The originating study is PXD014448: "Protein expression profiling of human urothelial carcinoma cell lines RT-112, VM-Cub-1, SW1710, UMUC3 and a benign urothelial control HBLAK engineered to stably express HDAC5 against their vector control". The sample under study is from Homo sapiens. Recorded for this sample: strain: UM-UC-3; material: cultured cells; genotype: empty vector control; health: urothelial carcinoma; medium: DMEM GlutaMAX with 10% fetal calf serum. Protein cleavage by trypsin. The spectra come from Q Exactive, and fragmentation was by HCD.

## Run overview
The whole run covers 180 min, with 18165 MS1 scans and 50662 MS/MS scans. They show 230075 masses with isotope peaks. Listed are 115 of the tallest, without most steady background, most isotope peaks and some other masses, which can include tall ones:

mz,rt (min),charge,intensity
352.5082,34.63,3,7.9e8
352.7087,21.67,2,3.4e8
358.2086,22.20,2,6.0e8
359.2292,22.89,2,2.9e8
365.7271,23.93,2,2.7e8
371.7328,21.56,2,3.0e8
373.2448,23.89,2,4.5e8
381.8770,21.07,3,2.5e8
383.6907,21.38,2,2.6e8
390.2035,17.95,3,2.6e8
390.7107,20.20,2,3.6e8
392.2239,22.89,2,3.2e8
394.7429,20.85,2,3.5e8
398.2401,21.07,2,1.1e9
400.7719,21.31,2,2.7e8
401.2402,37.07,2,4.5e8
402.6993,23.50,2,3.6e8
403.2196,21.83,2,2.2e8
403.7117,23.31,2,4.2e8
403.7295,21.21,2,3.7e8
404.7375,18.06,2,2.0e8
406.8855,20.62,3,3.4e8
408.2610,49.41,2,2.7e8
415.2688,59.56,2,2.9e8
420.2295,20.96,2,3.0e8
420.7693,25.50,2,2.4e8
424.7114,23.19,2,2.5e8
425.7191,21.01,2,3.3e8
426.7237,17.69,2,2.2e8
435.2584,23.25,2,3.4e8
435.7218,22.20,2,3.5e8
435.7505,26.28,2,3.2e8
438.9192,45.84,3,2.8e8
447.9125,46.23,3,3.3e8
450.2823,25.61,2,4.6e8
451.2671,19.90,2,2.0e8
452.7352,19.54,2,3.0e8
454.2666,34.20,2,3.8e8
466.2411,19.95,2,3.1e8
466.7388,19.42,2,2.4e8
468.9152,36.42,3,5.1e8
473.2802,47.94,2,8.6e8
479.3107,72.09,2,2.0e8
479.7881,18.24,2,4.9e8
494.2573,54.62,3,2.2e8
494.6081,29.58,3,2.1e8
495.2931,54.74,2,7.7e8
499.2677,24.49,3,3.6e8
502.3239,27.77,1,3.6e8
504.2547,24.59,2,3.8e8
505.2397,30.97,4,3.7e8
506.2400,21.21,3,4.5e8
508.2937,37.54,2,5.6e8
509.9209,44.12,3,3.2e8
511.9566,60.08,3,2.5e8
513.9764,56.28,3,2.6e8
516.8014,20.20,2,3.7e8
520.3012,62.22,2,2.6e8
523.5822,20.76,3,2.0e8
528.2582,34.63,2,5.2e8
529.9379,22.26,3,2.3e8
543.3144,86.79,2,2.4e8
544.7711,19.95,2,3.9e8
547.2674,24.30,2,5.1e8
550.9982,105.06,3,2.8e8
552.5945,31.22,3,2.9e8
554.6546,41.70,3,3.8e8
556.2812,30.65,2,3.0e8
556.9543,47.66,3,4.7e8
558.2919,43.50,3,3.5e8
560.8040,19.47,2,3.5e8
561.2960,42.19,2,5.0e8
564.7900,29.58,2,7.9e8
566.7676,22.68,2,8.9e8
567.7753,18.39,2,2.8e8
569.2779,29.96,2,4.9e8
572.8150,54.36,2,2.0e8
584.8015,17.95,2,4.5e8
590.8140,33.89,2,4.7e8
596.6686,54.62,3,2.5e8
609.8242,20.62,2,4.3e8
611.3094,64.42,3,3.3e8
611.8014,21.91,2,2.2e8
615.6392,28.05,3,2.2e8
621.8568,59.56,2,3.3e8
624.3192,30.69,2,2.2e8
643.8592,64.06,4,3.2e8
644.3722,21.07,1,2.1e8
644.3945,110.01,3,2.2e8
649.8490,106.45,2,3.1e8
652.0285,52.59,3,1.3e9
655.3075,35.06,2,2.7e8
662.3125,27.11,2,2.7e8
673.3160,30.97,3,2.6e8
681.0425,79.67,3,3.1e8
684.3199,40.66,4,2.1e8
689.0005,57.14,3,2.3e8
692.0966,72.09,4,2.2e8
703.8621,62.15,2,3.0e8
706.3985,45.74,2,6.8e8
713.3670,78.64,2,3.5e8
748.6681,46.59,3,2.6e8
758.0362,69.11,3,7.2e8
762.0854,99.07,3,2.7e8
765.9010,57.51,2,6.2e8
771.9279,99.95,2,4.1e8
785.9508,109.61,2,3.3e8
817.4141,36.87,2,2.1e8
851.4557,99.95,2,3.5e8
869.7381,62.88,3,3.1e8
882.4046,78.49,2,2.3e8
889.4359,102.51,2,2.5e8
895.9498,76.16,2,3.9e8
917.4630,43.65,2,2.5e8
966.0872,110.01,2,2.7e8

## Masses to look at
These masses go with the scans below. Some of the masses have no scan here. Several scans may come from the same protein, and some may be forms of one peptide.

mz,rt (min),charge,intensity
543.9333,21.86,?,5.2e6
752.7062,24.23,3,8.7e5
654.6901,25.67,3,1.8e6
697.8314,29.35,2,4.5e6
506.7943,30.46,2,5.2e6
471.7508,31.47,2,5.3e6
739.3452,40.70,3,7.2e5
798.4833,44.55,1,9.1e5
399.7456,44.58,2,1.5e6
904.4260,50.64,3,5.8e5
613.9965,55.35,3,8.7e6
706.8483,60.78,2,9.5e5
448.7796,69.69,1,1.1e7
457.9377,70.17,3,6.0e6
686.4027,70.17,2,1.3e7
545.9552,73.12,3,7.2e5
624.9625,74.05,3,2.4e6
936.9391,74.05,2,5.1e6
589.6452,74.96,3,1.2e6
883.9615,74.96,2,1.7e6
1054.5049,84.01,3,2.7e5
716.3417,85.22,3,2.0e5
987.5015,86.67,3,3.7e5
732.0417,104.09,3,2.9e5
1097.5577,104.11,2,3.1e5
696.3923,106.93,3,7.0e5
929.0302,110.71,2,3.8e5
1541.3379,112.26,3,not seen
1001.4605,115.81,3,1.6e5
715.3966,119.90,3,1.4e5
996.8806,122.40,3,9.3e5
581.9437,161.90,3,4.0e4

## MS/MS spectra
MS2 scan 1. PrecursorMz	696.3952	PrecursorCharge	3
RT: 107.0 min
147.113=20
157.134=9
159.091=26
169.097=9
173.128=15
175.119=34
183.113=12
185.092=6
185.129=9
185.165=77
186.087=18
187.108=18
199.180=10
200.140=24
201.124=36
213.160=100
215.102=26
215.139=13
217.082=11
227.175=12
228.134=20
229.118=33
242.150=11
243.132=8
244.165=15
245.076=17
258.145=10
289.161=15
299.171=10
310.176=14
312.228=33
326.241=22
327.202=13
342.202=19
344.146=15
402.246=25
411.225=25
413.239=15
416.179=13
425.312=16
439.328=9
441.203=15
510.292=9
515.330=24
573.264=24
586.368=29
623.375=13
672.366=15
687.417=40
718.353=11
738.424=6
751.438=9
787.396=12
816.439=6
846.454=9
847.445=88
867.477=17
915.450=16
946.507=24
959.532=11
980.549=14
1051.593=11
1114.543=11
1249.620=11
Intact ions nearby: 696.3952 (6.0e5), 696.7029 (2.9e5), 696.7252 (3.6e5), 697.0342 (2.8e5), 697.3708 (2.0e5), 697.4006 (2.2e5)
Candidates, best first:
  VLVLLSGGVDSTVC[Carbamidomethyl]TALLNR [0.90]
Source protein: GMP synthase [glutamine-hydrolyzing] (GMPS, P49915)
Ion assignments:
- y1, 175.119
- y2, 289.161
- y3, 402.246
- y4, 515.330
- y5, 586.368
- y6, 687.417
- y7, 847.445
- y8, 946.507
- y11, 1249.620
- b2, 213.160
- b3, 312.228
- b4, 425.312
- a2, 185.165
- internal-AL-28, 157.134
- internal-LS-28, 173.128
- internal-LS-18, 183.113
- internal-AL, 185.129
- internal-VD-28, 187.108
- internal-LL-28, 199.180
- internal-LN-28, 200.140
- internal-LS, 201.124
- internal-VD, 215.102
- internal-LL, 227.175
- internal-LN, 228.134
- internal-LSG, 258.145
- internal-LVL, 326.241
- internal-LVLL, 439.328

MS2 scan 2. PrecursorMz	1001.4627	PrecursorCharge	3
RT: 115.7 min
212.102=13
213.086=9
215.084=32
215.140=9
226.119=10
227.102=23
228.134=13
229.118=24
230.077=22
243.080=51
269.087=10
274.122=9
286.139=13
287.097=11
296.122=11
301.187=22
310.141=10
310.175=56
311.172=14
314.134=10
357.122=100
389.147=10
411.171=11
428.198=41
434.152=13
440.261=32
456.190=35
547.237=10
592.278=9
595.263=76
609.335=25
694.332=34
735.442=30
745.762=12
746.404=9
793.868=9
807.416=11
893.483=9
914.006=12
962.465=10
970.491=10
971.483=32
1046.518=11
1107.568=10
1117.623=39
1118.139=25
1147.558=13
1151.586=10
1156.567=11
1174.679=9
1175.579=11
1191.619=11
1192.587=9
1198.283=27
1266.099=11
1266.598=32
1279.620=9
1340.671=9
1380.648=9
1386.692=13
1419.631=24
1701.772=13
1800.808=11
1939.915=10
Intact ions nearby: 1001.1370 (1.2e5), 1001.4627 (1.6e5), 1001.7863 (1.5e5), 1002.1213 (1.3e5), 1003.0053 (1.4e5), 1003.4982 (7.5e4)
Candidates, best first:
  DNPSELC[Carbamidomethyl]C[Carbamidomethyl]IIVDSGYSFTHIVPYC[Carbamidomethyl]R [0.90]
Source protein: Actin-related protein 6 (ACTR6, Q9GZN1)
Ion assignments:
- y4, 595.263
- y5, 694.332
- y6, 807.416
- y9, 1192.587
- y10, 1279.620
- y13(2+), 793.868
- y14, 1701.772
- b2, 230.077

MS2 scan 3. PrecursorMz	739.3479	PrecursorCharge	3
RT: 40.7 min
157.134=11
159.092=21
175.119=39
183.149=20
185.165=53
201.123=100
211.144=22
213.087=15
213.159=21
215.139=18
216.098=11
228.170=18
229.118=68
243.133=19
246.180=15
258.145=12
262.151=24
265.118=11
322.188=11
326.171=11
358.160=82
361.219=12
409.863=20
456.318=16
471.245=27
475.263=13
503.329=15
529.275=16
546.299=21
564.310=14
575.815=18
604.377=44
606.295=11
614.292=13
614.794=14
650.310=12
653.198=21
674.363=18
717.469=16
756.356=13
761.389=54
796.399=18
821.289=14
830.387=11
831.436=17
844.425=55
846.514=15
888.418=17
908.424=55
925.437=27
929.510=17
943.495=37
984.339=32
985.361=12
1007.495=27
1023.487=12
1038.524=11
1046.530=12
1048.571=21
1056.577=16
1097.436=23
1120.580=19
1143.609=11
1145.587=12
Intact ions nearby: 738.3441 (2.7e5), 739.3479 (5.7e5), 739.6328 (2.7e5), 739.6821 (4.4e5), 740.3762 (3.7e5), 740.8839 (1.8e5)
Candidates, best first:
  C[Carbamidomethyl]N[Ammonia-loss]EEHPAYLASDEITTVRK [0.35]
Source protein: Dynamin-like GTPase OPA1, mitochondrial (OPA1, O60313), if the peptide is right
Ion assignments:
- y4, 503.329
- y5, 604.377
- y9, 1048.571
- b5, 653.198
- b7, 821.289
- b9, 1097.436

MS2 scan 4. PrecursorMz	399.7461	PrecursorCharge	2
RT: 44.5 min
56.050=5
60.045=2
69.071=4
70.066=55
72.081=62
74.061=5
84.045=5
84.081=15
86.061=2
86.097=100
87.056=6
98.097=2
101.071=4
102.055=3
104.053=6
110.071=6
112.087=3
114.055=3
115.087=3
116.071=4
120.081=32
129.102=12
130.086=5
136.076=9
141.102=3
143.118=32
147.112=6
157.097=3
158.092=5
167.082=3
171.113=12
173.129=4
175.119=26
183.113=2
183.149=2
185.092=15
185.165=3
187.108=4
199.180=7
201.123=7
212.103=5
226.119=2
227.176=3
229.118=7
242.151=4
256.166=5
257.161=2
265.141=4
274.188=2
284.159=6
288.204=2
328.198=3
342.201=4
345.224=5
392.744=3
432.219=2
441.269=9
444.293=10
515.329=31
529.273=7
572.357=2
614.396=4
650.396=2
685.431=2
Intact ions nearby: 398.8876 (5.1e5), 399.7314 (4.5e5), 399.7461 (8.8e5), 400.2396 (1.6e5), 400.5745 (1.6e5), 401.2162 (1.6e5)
Candidates, best first:
  [Acetyl]-AAVAVAVR [0.99]
Source protein: Translation initiation factor eIF2B subunit delta (EIF2B4, Q9UI10)
Ion assignments:
- y1, 175.119
- y2, 274.188
- y3, 345.224
- y4, 444.293
- y5, 515.329
- y6, 614.396
- y7, 685.431
- b1, 114.055
- b2, 185.092
- b3, 284.159
- y1-17, 158.092
- y2-17, 257.161
- y3-17, 328.198
- b2-18, 167.082
- a1, 86.061
- a2, 157.097
- a3, 256.166
- internal-AVA, 242.151
- Imm-V, 72.081
- Imm-R-17, 112.087

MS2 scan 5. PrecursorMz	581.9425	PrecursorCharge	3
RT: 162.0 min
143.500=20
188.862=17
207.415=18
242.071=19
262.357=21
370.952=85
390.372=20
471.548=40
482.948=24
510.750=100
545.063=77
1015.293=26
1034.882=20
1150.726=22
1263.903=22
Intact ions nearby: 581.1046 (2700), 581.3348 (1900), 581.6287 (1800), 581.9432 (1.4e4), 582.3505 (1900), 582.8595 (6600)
Candidates, best first: no reliable match

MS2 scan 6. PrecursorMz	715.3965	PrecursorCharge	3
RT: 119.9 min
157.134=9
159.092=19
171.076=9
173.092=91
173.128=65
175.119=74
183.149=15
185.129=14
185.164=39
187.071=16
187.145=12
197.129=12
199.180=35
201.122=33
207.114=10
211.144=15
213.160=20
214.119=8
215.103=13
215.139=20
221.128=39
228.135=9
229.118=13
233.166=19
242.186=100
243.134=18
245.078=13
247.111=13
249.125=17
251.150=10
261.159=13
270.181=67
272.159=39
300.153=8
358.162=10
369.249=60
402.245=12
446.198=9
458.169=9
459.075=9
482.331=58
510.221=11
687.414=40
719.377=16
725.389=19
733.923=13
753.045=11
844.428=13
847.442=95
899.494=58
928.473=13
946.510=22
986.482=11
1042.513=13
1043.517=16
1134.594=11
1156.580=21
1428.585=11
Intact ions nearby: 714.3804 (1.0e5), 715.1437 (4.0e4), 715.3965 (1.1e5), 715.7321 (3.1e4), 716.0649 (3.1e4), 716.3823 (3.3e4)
Candidates, best first:
  [Carbamidomethyl]-VLVLLSGGVDSTVC[Carbamidomethyl]TALLNR [0.40]
Source protein: GMP synthase [glutamine-hydrolyzing] (GMPS, P49915), if the peptide is right
Ion assignments:
- y1, 175.119
- y3, 402.245
- y6, 687.414
- y7, 847.442
- y8, 946.510
- y10, 1134.594
- b2, 270.181
- b3, 369.249
- b4, 482.331
- a2, 242.186
- internal-GGV, 214.119

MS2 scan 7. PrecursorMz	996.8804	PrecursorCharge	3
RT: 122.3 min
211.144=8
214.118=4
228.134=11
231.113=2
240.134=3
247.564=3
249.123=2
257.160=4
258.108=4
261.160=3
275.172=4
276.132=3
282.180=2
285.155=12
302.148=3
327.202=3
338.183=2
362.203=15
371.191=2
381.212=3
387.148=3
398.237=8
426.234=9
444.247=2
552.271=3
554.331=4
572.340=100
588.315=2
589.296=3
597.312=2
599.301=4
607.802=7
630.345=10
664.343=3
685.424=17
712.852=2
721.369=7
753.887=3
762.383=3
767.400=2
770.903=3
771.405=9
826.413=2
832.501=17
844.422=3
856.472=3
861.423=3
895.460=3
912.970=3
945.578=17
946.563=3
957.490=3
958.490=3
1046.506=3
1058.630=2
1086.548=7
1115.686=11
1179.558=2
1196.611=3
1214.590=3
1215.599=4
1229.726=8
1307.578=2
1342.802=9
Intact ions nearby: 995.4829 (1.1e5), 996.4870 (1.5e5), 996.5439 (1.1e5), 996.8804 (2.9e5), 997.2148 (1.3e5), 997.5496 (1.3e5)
Candidates, best first:
  FLAGTQPEEIQIFLDLLFEPVRHFK with an M+1 precursor [0.40]
Source protein: Small subunit processome component 20 homolog (UTP20, O75691), if the peptide is right
Ion assignments:
- b2, 261.160
- b8, 844.422
- b10, 1086.548
- b11, 1214.590
- b8-18, 826.413
- b11-18, 1196.611
- b11+i, 1215.599

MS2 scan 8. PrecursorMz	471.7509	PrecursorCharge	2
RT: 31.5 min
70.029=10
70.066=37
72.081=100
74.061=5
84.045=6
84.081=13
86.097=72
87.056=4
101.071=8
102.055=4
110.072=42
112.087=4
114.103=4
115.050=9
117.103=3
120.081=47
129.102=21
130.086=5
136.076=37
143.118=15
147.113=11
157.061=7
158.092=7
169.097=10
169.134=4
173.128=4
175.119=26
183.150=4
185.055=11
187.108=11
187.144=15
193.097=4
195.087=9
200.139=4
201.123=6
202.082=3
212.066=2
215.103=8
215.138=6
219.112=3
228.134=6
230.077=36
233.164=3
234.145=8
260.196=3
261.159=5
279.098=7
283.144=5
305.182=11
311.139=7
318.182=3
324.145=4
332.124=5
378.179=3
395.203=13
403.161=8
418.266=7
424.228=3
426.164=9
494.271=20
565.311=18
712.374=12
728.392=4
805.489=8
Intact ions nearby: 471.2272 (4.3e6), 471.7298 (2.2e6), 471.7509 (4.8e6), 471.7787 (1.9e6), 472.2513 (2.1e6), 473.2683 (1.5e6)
Candidates, best first:
  VDYFIASK [0.98]
Source protein: Translocation protein SEC62 (SEC62, Q99442)
Ion assignments:
- y1, 147.113
- y2, 234.145
- y3, 305.182
- y4, 418.266
- y6, 728.392
- b2, 215.103
- y1-18, 129.102
- y1-17, 130.086
- y4-17(2+), 201.123
- a2, 187.108
- internal-FI-28, 233.164
- internal-FI, 261.159
- internal-DY, 279.098
- internal-YF-28, 283.144
- internal-YF, 311.139
- internal-DYF, 426.164
- Imm-V, 72.081
- Imm-K-17, 84.081
- Imm-L/I, 86.097
- Imm-F, 120.081
- Imm-Y, 136.076

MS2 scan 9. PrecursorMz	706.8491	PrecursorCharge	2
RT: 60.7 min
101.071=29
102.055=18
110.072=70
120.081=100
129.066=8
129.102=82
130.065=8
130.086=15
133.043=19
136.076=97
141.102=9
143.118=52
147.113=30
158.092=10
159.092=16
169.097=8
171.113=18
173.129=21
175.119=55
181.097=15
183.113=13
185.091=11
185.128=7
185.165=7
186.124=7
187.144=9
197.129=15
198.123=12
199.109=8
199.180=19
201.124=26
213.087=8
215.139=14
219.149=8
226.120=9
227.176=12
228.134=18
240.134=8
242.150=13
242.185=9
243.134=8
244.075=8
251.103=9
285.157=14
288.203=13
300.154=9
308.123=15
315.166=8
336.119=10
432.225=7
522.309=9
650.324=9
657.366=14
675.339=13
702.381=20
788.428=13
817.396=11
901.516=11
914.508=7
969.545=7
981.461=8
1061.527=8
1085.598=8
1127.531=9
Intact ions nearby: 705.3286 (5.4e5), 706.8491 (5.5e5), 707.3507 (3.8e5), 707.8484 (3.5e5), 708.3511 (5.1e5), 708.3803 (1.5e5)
Candidates, best first:
  STYC[Carbamidomethyl]LLNGLTDR [0.90]
Source protein: DNA-directed RNA polymerase II subunit RPB2 (POLR2B, P30876)
Ion assignments:
- y1, 175.119
- y6, 675.339
- y7, 788.428
- y8, 901.516
- y9, 1061.527
- y1-17, 158.092
- Imm-C(cam), 133.043
- Imm-Y, 136.076

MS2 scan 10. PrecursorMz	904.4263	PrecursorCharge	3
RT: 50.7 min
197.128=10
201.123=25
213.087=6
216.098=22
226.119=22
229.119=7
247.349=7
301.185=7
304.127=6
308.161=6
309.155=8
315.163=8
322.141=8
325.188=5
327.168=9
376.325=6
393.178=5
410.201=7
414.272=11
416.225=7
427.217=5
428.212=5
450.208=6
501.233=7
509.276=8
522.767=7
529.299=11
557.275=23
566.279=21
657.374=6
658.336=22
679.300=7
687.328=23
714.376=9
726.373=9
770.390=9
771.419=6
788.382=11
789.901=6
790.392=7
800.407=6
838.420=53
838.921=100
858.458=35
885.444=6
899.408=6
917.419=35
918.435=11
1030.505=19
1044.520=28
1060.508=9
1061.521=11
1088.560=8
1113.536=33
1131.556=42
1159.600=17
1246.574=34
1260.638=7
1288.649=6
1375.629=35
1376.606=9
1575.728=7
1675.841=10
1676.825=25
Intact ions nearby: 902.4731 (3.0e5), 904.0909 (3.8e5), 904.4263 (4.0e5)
Candidates, best first: not identified

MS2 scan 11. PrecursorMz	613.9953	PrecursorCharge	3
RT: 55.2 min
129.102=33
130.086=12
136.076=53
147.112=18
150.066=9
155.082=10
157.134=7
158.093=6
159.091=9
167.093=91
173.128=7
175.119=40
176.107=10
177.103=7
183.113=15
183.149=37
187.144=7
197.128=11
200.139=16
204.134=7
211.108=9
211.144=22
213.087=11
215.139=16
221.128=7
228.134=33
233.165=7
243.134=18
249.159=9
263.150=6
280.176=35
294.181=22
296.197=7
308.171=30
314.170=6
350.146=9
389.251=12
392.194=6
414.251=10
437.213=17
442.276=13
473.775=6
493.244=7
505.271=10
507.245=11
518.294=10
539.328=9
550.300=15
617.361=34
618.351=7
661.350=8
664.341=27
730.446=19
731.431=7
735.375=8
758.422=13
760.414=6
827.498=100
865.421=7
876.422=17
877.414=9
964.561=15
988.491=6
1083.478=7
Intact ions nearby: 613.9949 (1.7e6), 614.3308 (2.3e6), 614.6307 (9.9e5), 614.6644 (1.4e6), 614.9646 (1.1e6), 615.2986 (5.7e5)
Candidates, best first:
  KVANHNNSERSMALLR [0.75]
Source protein: Sphingosine 1-phosphate receptor 3 (S1PR3, Q99500), if the peptide is right
Ion assignments:
- y1, 175.119
- b5, 550.300
- b6, 664.341
- b8, 865.421
- y1-17, 158.093
- b2-17, 211.144

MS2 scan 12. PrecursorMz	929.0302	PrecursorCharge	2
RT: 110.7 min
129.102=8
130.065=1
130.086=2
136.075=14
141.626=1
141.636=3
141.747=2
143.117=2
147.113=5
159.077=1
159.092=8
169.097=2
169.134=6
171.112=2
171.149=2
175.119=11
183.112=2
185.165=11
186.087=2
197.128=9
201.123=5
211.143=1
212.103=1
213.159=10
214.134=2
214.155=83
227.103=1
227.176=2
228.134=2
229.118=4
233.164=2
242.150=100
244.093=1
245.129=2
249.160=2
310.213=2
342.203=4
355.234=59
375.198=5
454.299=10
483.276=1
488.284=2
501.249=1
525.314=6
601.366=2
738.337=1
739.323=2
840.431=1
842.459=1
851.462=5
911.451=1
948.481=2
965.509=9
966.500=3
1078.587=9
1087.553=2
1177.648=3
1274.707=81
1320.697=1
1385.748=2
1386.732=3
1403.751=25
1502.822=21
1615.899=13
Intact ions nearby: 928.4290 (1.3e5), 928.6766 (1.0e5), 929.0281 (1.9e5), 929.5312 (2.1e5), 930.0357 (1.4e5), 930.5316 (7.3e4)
Candidates, best first:
  [Carbamidomethyl]-ALLVEPVINSYLLAER [0.70]
Source protein: Protein-glutamine gamma-glutamyltransferase 2 (TGM2, P21980), if the peptide is right
Ion assignments:
- y1, 175.119
- y3, 375.198
- y4, 488.284
- y5, 601.366
- y7, 851.462
- y8, 965.509
- y9, 1078.587
- y10, 1177.648
- y11, 1274.707
- y12, 1403.751
- y13, 1502.822
- y14, 1615.899
- b2, 242.150
- b3, 355.234
- b4, 454.299
- y8-17, 948.481
- y12-18, 1385.748
- y12-17, 1386.732
- a2, 214.155
- internal-PV-28, 169.134
- internal-LV-28, 185.165
- internal-PV, 197.128
- internal-VE-28, 201.123
- internal-LV, 213.159
- internal-EP, 227.103
- internal-LL, 227.176
- internal-IN, 228.134
- internal-VE, 229.118
- internal-PVI, 310.213
- internal-LVE, 342.203
- Imm-Y, 136.075

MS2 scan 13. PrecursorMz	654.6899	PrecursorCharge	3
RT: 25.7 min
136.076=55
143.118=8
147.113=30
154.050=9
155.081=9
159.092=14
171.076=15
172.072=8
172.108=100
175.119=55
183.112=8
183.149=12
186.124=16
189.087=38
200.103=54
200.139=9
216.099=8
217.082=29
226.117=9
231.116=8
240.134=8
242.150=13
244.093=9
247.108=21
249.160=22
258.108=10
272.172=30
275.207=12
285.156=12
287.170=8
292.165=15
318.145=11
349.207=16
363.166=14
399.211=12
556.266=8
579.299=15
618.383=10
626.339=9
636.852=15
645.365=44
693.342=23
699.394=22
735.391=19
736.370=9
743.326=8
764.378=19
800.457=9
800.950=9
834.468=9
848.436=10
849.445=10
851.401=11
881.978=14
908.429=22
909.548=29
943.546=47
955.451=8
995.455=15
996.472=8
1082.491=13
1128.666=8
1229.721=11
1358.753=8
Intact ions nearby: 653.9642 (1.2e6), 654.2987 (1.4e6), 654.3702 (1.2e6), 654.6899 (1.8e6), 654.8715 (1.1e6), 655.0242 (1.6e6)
Candidates, best first:
  [Carbamidomethyl]-AAYLQETGKPLDETLKK [0.60]
Source protein: Annexin A1 (ANXA1, P04083), if the peptide is right
Ion assignments:
- y1, 147.113
- y2, 275.207
- y5, 618.383
- y8, 943.546
- y10, 1128.666
- y11, 1229.721
- y12, 1358.753
- y14(2+), 800.457
- y15(2+), 881.978
- b2, 200.103
- b3, 363.166
- y13-17(2+), 735.391
- a2, 172.108
- internal-TGK, 287.170
- Imm-Y, 136.076

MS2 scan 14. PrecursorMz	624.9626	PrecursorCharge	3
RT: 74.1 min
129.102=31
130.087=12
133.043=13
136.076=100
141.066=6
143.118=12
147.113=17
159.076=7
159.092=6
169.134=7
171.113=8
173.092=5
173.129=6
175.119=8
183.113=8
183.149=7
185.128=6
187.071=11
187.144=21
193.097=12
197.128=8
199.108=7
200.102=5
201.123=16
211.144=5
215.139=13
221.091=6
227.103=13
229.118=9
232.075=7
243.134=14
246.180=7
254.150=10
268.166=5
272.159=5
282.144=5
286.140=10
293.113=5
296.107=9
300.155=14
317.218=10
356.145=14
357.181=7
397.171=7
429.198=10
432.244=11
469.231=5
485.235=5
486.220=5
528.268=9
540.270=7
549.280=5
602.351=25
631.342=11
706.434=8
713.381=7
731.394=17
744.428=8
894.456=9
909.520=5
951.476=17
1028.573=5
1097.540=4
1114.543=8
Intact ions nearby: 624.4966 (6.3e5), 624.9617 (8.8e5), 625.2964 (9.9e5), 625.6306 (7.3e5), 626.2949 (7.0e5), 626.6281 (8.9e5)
Candidates, best first:
  ADIEVAC[Carbamidomethyl]YGYEGIDAVK [0.99]
Source protein: Eukaryotic translation initiation factor 2 subunit 1 (EIF2S1, P05198)
Ion assignments:
- y1, 147.113
- y2, 246.180
- y3, 317.218
- y4, 432.244
- y6, 602.351
- y7, 731.394
- y8, 894.456
- y9, 951.476
- y10, 1114.543
- b2, 187.071
- b3, 300.155
- b4, 429.198
- b5, 528.268
- y1-18, 129.102
- y1-17, 130.087
- y7-18, 713.381
- b3-18, 282.144
- a2, 159.076
- a3, 272.159
- internal-VA-28, 143.118
- internal-VA, 171.113
- internal-YG-28, 193.097
- internal-DI-28, 201.123
- internal-IE-28, 215.139
- internal-YG, 221.091
- internal-DI, 229.118
- internal-AC[Carbamidomethyl], 232.075
- internal-IE, 243.134
- internal-GID, 286.140
- internal-YE, 293.113
- Imm-C(cam), 133.043
- Imm-Y, 136.076

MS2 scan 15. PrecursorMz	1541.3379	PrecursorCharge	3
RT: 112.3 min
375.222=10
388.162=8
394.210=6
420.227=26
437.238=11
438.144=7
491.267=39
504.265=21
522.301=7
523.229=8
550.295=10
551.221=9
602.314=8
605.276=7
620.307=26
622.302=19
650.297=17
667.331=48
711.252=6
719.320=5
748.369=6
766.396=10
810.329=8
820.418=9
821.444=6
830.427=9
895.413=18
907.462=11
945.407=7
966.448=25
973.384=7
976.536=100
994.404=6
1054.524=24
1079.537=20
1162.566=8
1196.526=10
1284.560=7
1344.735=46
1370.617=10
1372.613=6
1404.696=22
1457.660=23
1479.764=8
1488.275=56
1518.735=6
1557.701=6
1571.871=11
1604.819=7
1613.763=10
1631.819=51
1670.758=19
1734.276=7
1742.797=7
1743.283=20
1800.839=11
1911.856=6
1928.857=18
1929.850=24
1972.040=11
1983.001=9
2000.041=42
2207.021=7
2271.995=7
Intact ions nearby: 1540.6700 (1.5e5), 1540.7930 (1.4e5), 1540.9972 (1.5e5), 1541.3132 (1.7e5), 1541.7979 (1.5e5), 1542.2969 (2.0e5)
Candidates, best first: no reliable match

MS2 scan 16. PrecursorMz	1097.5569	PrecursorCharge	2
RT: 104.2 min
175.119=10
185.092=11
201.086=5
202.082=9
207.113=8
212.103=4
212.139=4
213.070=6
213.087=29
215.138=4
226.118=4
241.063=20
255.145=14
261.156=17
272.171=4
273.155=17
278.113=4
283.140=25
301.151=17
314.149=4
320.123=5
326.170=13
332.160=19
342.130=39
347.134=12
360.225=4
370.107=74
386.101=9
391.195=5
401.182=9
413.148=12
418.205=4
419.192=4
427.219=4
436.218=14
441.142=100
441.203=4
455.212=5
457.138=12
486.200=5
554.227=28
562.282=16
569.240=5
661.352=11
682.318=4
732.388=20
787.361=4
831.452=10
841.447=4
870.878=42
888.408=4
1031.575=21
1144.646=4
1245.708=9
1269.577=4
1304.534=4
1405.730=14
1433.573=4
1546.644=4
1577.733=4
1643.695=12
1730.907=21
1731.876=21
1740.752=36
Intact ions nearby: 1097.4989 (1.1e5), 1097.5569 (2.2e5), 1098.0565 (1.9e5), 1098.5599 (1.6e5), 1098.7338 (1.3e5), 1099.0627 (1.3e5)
Candidates, best first:
  GGSVYPDIC[Carbamidomethyl]TISLVAVSDVNK [0.99]
Source protein: Protein arginine N-methyltransferase 3 (PRMT3, O60678)
Ion assignments:
- y2, 261.156
- y3, 360.225
- y5, 562.282
- y6, 661.352
- y7, 732.388
- y8, 831.452
- y10, 1031.575
- y11, 1144.646
- y12, 1245.708
- y13, 1405.730
- y16, 1730.907
- b3, 202.082
- b4, 301.151
- b4-18, 283.140
- a4, 273.155
- internal-PDI, 326.170
- internal-PDIC[Carbamidomethyl], 486.200

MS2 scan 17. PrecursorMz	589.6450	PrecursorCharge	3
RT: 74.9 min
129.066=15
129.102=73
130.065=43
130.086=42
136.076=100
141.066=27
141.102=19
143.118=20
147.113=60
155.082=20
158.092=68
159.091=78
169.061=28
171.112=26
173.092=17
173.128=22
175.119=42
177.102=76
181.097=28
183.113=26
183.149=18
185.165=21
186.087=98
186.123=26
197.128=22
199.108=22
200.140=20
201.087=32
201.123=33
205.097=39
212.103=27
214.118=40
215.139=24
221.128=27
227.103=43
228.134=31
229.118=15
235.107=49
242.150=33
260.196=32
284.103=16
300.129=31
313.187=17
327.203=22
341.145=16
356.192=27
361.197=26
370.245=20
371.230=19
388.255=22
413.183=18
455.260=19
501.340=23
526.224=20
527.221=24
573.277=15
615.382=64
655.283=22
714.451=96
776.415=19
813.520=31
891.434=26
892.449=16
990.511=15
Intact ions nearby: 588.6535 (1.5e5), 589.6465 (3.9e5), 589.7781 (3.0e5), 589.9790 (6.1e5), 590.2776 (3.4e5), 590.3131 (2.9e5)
Candidates, best first:
  NANPEWNQVVNLQIK [0.99]
Source protein: Myoferlin (MYOF, Q9NZM1)
Ion assignments:
- y1, 147.113
- y2, 260.196
- y3, 388.255
- y4, 501.340
- y5, 615.382
- y6, 714.451
- y7, 813.520
- b2, 186.087
- b3, 300.129
- b5, 526.224
- y1-18, 129.102
- y1-17, 130.086
- y3-18, 370.245
- y3-17, 371.230
- b2-17, 169.061
- a2, 158.092
- internal-VVN, 313.187
- internal-QVV, 327.203
- internal-NPE, 341.145
- internal-NLQ, 356.192
- internal-PEW, 413.183
- internal-VNLQ, 455.260
- internal-NPEW, 527.221
- internal-PEWNQ, 655.283
- Imm-W, 159.091

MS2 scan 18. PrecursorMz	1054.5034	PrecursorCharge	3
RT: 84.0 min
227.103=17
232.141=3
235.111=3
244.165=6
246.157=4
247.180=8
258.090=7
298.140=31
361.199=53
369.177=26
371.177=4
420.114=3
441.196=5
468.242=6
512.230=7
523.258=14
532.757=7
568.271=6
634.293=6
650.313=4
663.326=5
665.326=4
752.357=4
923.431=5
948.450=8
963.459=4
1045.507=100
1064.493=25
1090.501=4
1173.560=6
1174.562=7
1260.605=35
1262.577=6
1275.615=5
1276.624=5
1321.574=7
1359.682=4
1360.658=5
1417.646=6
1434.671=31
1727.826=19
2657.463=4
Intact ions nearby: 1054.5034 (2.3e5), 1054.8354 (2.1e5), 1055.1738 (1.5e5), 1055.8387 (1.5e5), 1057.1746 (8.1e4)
Candidates, best first:
  TPQPGSPSPNTPC[Carbamidomethyl]LPEAAVSQPGSAVASDWR [0.90]
Source protein: Telomere length regulation protein TEL2 homolog (TELO2, Q9Y4R8)
Ion assignments:
- y2, 361.199
- y5, 634.293
- y9, 948.450
- y10, 1045.507
- y10(2+), 523.258
- y11, 1173.560
- y12, 1260.605
- y13, 1359.682
- y17, 1727.826
- b6, 568.271
- b7, 665.326
- b8, 752.357
- b10, 963.459
- b11, 1064.493
- b13, 1321.574
- b14, 1434.671
- y27-18(2+), 1360.658
- b14-17, 1417.646
- internal-PE, 227.103
- internal-PC[Carbamidomethyl], 258.090
- internal-PEA, 298.140
- internal-SPSP, 369.177
- internal-PC[Carbamidomethyl]L, 371.177
- internal-PEAAV, 468.242
- y11+i, 1174.562

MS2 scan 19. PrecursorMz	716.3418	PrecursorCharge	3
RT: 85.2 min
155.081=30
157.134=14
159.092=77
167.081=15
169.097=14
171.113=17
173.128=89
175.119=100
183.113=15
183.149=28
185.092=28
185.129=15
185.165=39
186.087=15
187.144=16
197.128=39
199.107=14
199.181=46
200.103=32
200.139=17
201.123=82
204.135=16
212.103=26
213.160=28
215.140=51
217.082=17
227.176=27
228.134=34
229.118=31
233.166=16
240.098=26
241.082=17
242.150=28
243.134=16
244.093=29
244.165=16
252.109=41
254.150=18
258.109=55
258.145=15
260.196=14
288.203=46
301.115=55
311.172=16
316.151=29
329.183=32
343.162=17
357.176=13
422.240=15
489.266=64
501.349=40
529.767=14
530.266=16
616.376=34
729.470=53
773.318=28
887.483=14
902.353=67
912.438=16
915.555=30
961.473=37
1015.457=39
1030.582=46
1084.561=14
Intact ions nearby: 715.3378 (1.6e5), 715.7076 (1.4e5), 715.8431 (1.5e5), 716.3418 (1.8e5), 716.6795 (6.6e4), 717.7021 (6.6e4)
Candidates, best first:
  VQEC[Carbamidomethyl]AVSWAGPPGDFGAEIR with an M+1 precursor [0.75]
Source protein: Membrane-associated guanylate kinase, WW and PDZ domain-containing protein 3 (MAGI3, Q5TCQ9), if the peptide is right
Ion assignments:
- y1, 175.119
- y2, 288.203
- y9, 961.473
- y10(2+), 529.767
- b2, 228.134
- b3, 357.176
- y19-17(2+), 1015.457
- a2, 200.139
- a3, 329.183
- internal-GAE-18, 240.098
- internal-GAE, 258.109
- internal-AVS, 258.145
- Imm-W, 159.092
- y10(2+)+i, 530.266

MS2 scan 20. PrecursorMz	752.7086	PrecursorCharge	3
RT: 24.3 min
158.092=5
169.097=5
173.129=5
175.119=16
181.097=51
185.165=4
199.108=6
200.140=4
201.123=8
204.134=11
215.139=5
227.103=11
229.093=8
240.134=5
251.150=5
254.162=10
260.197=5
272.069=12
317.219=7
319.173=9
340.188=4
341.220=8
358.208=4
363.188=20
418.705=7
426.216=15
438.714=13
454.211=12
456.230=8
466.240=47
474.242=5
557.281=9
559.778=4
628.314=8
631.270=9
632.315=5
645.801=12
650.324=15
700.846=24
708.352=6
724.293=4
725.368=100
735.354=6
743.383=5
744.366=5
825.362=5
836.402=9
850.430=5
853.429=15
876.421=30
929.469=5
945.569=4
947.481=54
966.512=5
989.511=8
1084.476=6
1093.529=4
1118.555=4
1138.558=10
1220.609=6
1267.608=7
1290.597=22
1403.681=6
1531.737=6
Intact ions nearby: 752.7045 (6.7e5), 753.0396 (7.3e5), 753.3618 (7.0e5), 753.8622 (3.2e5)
Candidates, best first:
  PRPDPSPEIEGDLQPATHGSR [0.90]
Ion assignments:
- y1, 175.119
- y3, 319.173
- y4, 456.230
- y5, 557.281
- y6, 628.314
- y7, 725.368
- y7(2+), 363.188
- y8, 853.429
- y9, 966.512
- y11, 1138.558
- y12, 1267.608
- b2, 254.162
- b4, 466.240
- b6, 650.324
- b8, 876.421
- b8(2+), 438.714
- b9, 989.511
- b10, 1118.555
- b10(2+), 559.778
- b12, 1290.597
- b12(2+), 645.801
- b13, 1403.681
- b14, 1531.737
- y1-17, 158.092
- y8-17, 836.402
- y8-17(2+), 418.705
- b6-18, 632.315
- internal-PA, 169.097
- internal-PE-28, 199.108
- internal-PE, 227.103
- internal-PEI, 340.188

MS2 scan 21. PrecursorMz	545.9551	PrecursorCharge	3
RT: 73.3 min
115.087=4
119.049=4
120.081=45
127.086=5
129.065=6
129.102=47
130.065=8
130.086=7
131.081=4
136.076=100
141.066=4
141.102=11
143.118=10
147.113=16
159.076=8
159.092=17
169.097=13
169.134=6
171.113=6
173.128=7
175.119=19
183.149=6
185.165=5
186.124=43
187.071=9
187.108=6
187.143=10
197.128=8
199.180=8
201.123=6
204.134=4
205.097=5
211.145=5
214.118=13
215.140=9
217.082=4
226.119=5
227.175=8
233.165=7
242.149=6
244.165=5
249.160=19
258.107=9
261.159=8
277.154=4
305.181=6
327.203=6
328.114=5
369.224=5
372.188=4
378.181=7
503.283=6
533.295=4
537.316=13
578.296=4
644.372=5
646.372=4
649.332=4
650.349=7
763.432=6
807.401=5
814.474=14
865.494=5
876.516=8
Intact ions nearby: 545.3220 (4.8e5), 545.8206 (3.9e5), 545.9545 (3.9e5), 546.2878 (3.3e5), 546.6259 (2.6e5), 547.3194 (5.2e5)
Candidates, best first:
  ADALYPVVSAASIC[Carbamidomethyl]AK [0.99]
Source protein: Ribonuclease H2 subunit A (RNASEH2A, O75792)
Ion assignments:
- y1, 147.113
- y3, 378.181
- y5, 578.296
- y6, 649.332
- y8, 807.401
- b2, 187.071
- b3, 258.107
- y1-18, 129.102
- y1-17, 130.086
- y2-17, 201.123
- a2, 159.076
- Imm-Y, 136.076

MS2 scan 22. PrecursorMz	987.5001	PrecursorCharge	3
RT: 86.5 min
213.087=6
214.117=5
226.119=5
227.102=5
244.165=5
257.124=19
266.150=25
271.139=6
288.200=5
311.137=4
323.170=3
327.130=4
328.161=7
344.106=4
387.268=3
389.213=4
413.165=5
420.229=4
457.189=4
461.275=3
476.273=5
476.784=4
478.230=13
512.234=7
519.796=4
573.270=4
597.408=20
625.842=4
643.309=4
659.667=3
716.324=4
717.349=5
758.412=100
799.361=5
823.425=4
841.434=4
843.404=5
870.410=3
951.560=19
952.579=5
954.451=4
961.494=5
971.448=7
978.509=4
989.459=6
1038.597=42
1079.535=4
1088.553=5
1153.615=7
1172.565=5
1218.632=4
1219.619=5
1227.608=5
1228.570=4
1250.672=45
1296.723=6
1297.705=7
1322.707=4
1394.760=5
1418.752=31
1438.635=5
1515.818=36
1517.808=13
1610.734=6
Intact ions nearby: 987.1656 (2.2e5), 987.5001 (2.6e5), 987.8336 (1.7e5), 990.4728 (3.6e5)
Candidates, best first: unidentified

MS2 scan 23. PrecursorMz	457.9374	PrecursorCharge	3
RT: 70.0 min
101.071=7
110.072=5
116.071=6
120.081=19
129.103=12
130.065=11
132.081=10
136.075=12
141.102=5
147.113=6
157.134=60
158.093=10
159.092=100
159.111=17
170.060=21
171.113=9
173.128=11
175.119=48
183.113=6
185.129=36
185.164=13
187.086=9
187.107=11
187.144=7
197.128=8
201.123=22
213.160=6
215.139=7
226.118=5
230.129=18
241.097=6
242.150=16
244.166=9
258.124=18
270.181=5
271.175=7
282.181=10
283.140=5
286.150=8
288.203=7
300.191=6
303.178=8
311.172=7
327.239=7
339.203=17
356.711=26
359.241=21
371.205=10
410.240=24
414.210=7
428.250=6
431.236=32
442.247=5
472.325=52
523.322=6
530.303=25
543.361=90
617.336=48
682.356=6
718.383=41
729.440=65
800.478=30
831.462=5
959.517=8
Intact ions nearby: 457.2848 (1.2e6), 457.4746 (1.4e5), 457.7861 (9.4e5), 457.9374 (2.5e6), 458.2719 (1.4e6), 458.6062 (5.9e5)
Candidates, best first:
  LSVLGAITSVQQR [0.99]
Source protein: Eukaryotic peptide chain release factor subunit 1 (ETF1, P62495)
Ion assignments:
- y1, 175.119
- y2, 303.178
- y3, 431.236
- y4, 530.303
- y5, 617.336
- y6, 718.383
- y7, 831.462
- y9, 959.517
- b2, 201.123
- b3, 300.191
- y1-17, 158.093
- y2-17, 286.150
- y3-17, 414.210
- b2-18, 183.113
- b3-18, 282.181
- b6-18, 523.322
- a2, 173.128
- internal-LGA, 242.150
- internal-VLG, 270.181
- Imm-Q, 101.071

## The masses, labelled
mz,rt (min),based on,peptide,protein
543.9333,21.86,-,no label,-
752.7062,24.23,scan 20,PRPDPSPEIEGDLQPATHGSR,-
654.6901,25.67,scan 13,[Carbamidomethyl]-AAYLQETGKPLDETLKK (uncertain),"ANXA1, if the peptide is right"
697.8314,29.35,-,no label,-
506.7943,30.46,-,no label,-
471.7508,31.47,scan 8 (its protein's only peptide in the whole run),VDYFIASK,SEC62 (rests on one peptide)
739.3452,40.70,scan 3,C[Carbamidomethyl]N[Ammonia-loss]EEHPAYLASDEITTVRK (only a guess),"OPA1, if the peptide is right"
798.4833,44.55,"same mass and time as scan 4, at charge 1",[Acetyl]-AAVAVAVR,EIF2B4
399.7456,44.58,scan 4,[Acetyl]-AAVAVAVR,EIF2B4
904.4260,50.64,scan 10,no label,-
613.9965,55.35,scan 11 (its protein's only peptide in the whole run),KVANHNNSERSMALLR (uncertain),"S1PR3, if the peptide is right (rests on one peptide)"
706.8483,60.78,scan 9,STYC[Carbamidomethyl]LLNGLTDR,POLR2B
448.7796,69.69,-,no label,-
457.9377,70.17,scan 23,LSVLGAITSVQQR,ETF1
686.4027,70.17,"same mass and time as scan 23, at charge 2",LSVLGAITSVQQR,ETF1
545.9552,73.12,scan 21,ADALYPVVSAASIC[Carbamidomethyl]AK,RNASEH2A
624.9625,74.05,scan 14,ADIEVAC[Carbamidomethyl]YGYEGIDAVK,EIF2S1
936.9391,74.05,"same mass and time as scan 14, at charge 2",ADIEVAC[Carbamidomethyl]YGYEGIDAVK,EIF2S1
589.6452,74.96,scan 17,NANPEWNQVVNLQIK,MYOF
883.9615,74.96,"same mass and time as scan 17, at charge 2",NANPEWNQVVNLQIK,MYOF
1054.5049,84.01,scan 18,TPQPGSPSPNTPC[Carbamidomethyl]LPEAAVSQPGSAVASDWR,TELO2
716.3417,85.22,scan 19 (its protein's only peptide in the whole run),VQEC[Carbamidomethyl]AVSWAGPPGDFGAEIR with an M+1 precursor (uncertain),"MAGI3, if the peptide is right (rests on one peptide)"
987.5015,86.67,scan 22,no label,-
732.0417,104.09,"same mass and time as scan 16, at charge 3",GGSVYPDIC[Carbamidomethyl]TISLVAVSDVNK,PRMT3
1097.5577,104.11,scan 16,GGSVYPDIC[Carbamidomethyl]TISLVAVSDVNK,PRMT3
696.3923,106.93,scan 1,VLVLLSGGVDSTVC[Carbamidomethyl]TALLNR,GMPS
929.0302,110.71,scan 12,[Carbamidomethyl]-ALLVEPVINSYLLAER (uncertain),"TGM2, if the peptide is right"
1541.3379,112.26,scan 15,no label,-
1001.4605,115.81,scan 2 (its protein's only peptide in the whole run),DNPSELC[Carbamidomethyl]C[Carbamidomethyl]IIVDSGYSFTHIVPYC[Carbamidomethyl]R,ACTR6 (rests on one peptide)
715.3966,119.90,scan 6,[Carbamidomethyl]-VLVLLSGGVDSTVC[Carbamidomethyl]TALLNR (only a guess),"GMPS, if the peptide is right"
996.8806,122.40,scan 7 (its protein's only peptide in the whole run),FLAGTQPEEIQIFLDLLFEPVRHFK with an M+1 precursor (only a guess),"UTP20, if the peptide is right (rests on one peptide)"
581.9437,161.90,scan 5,no label,-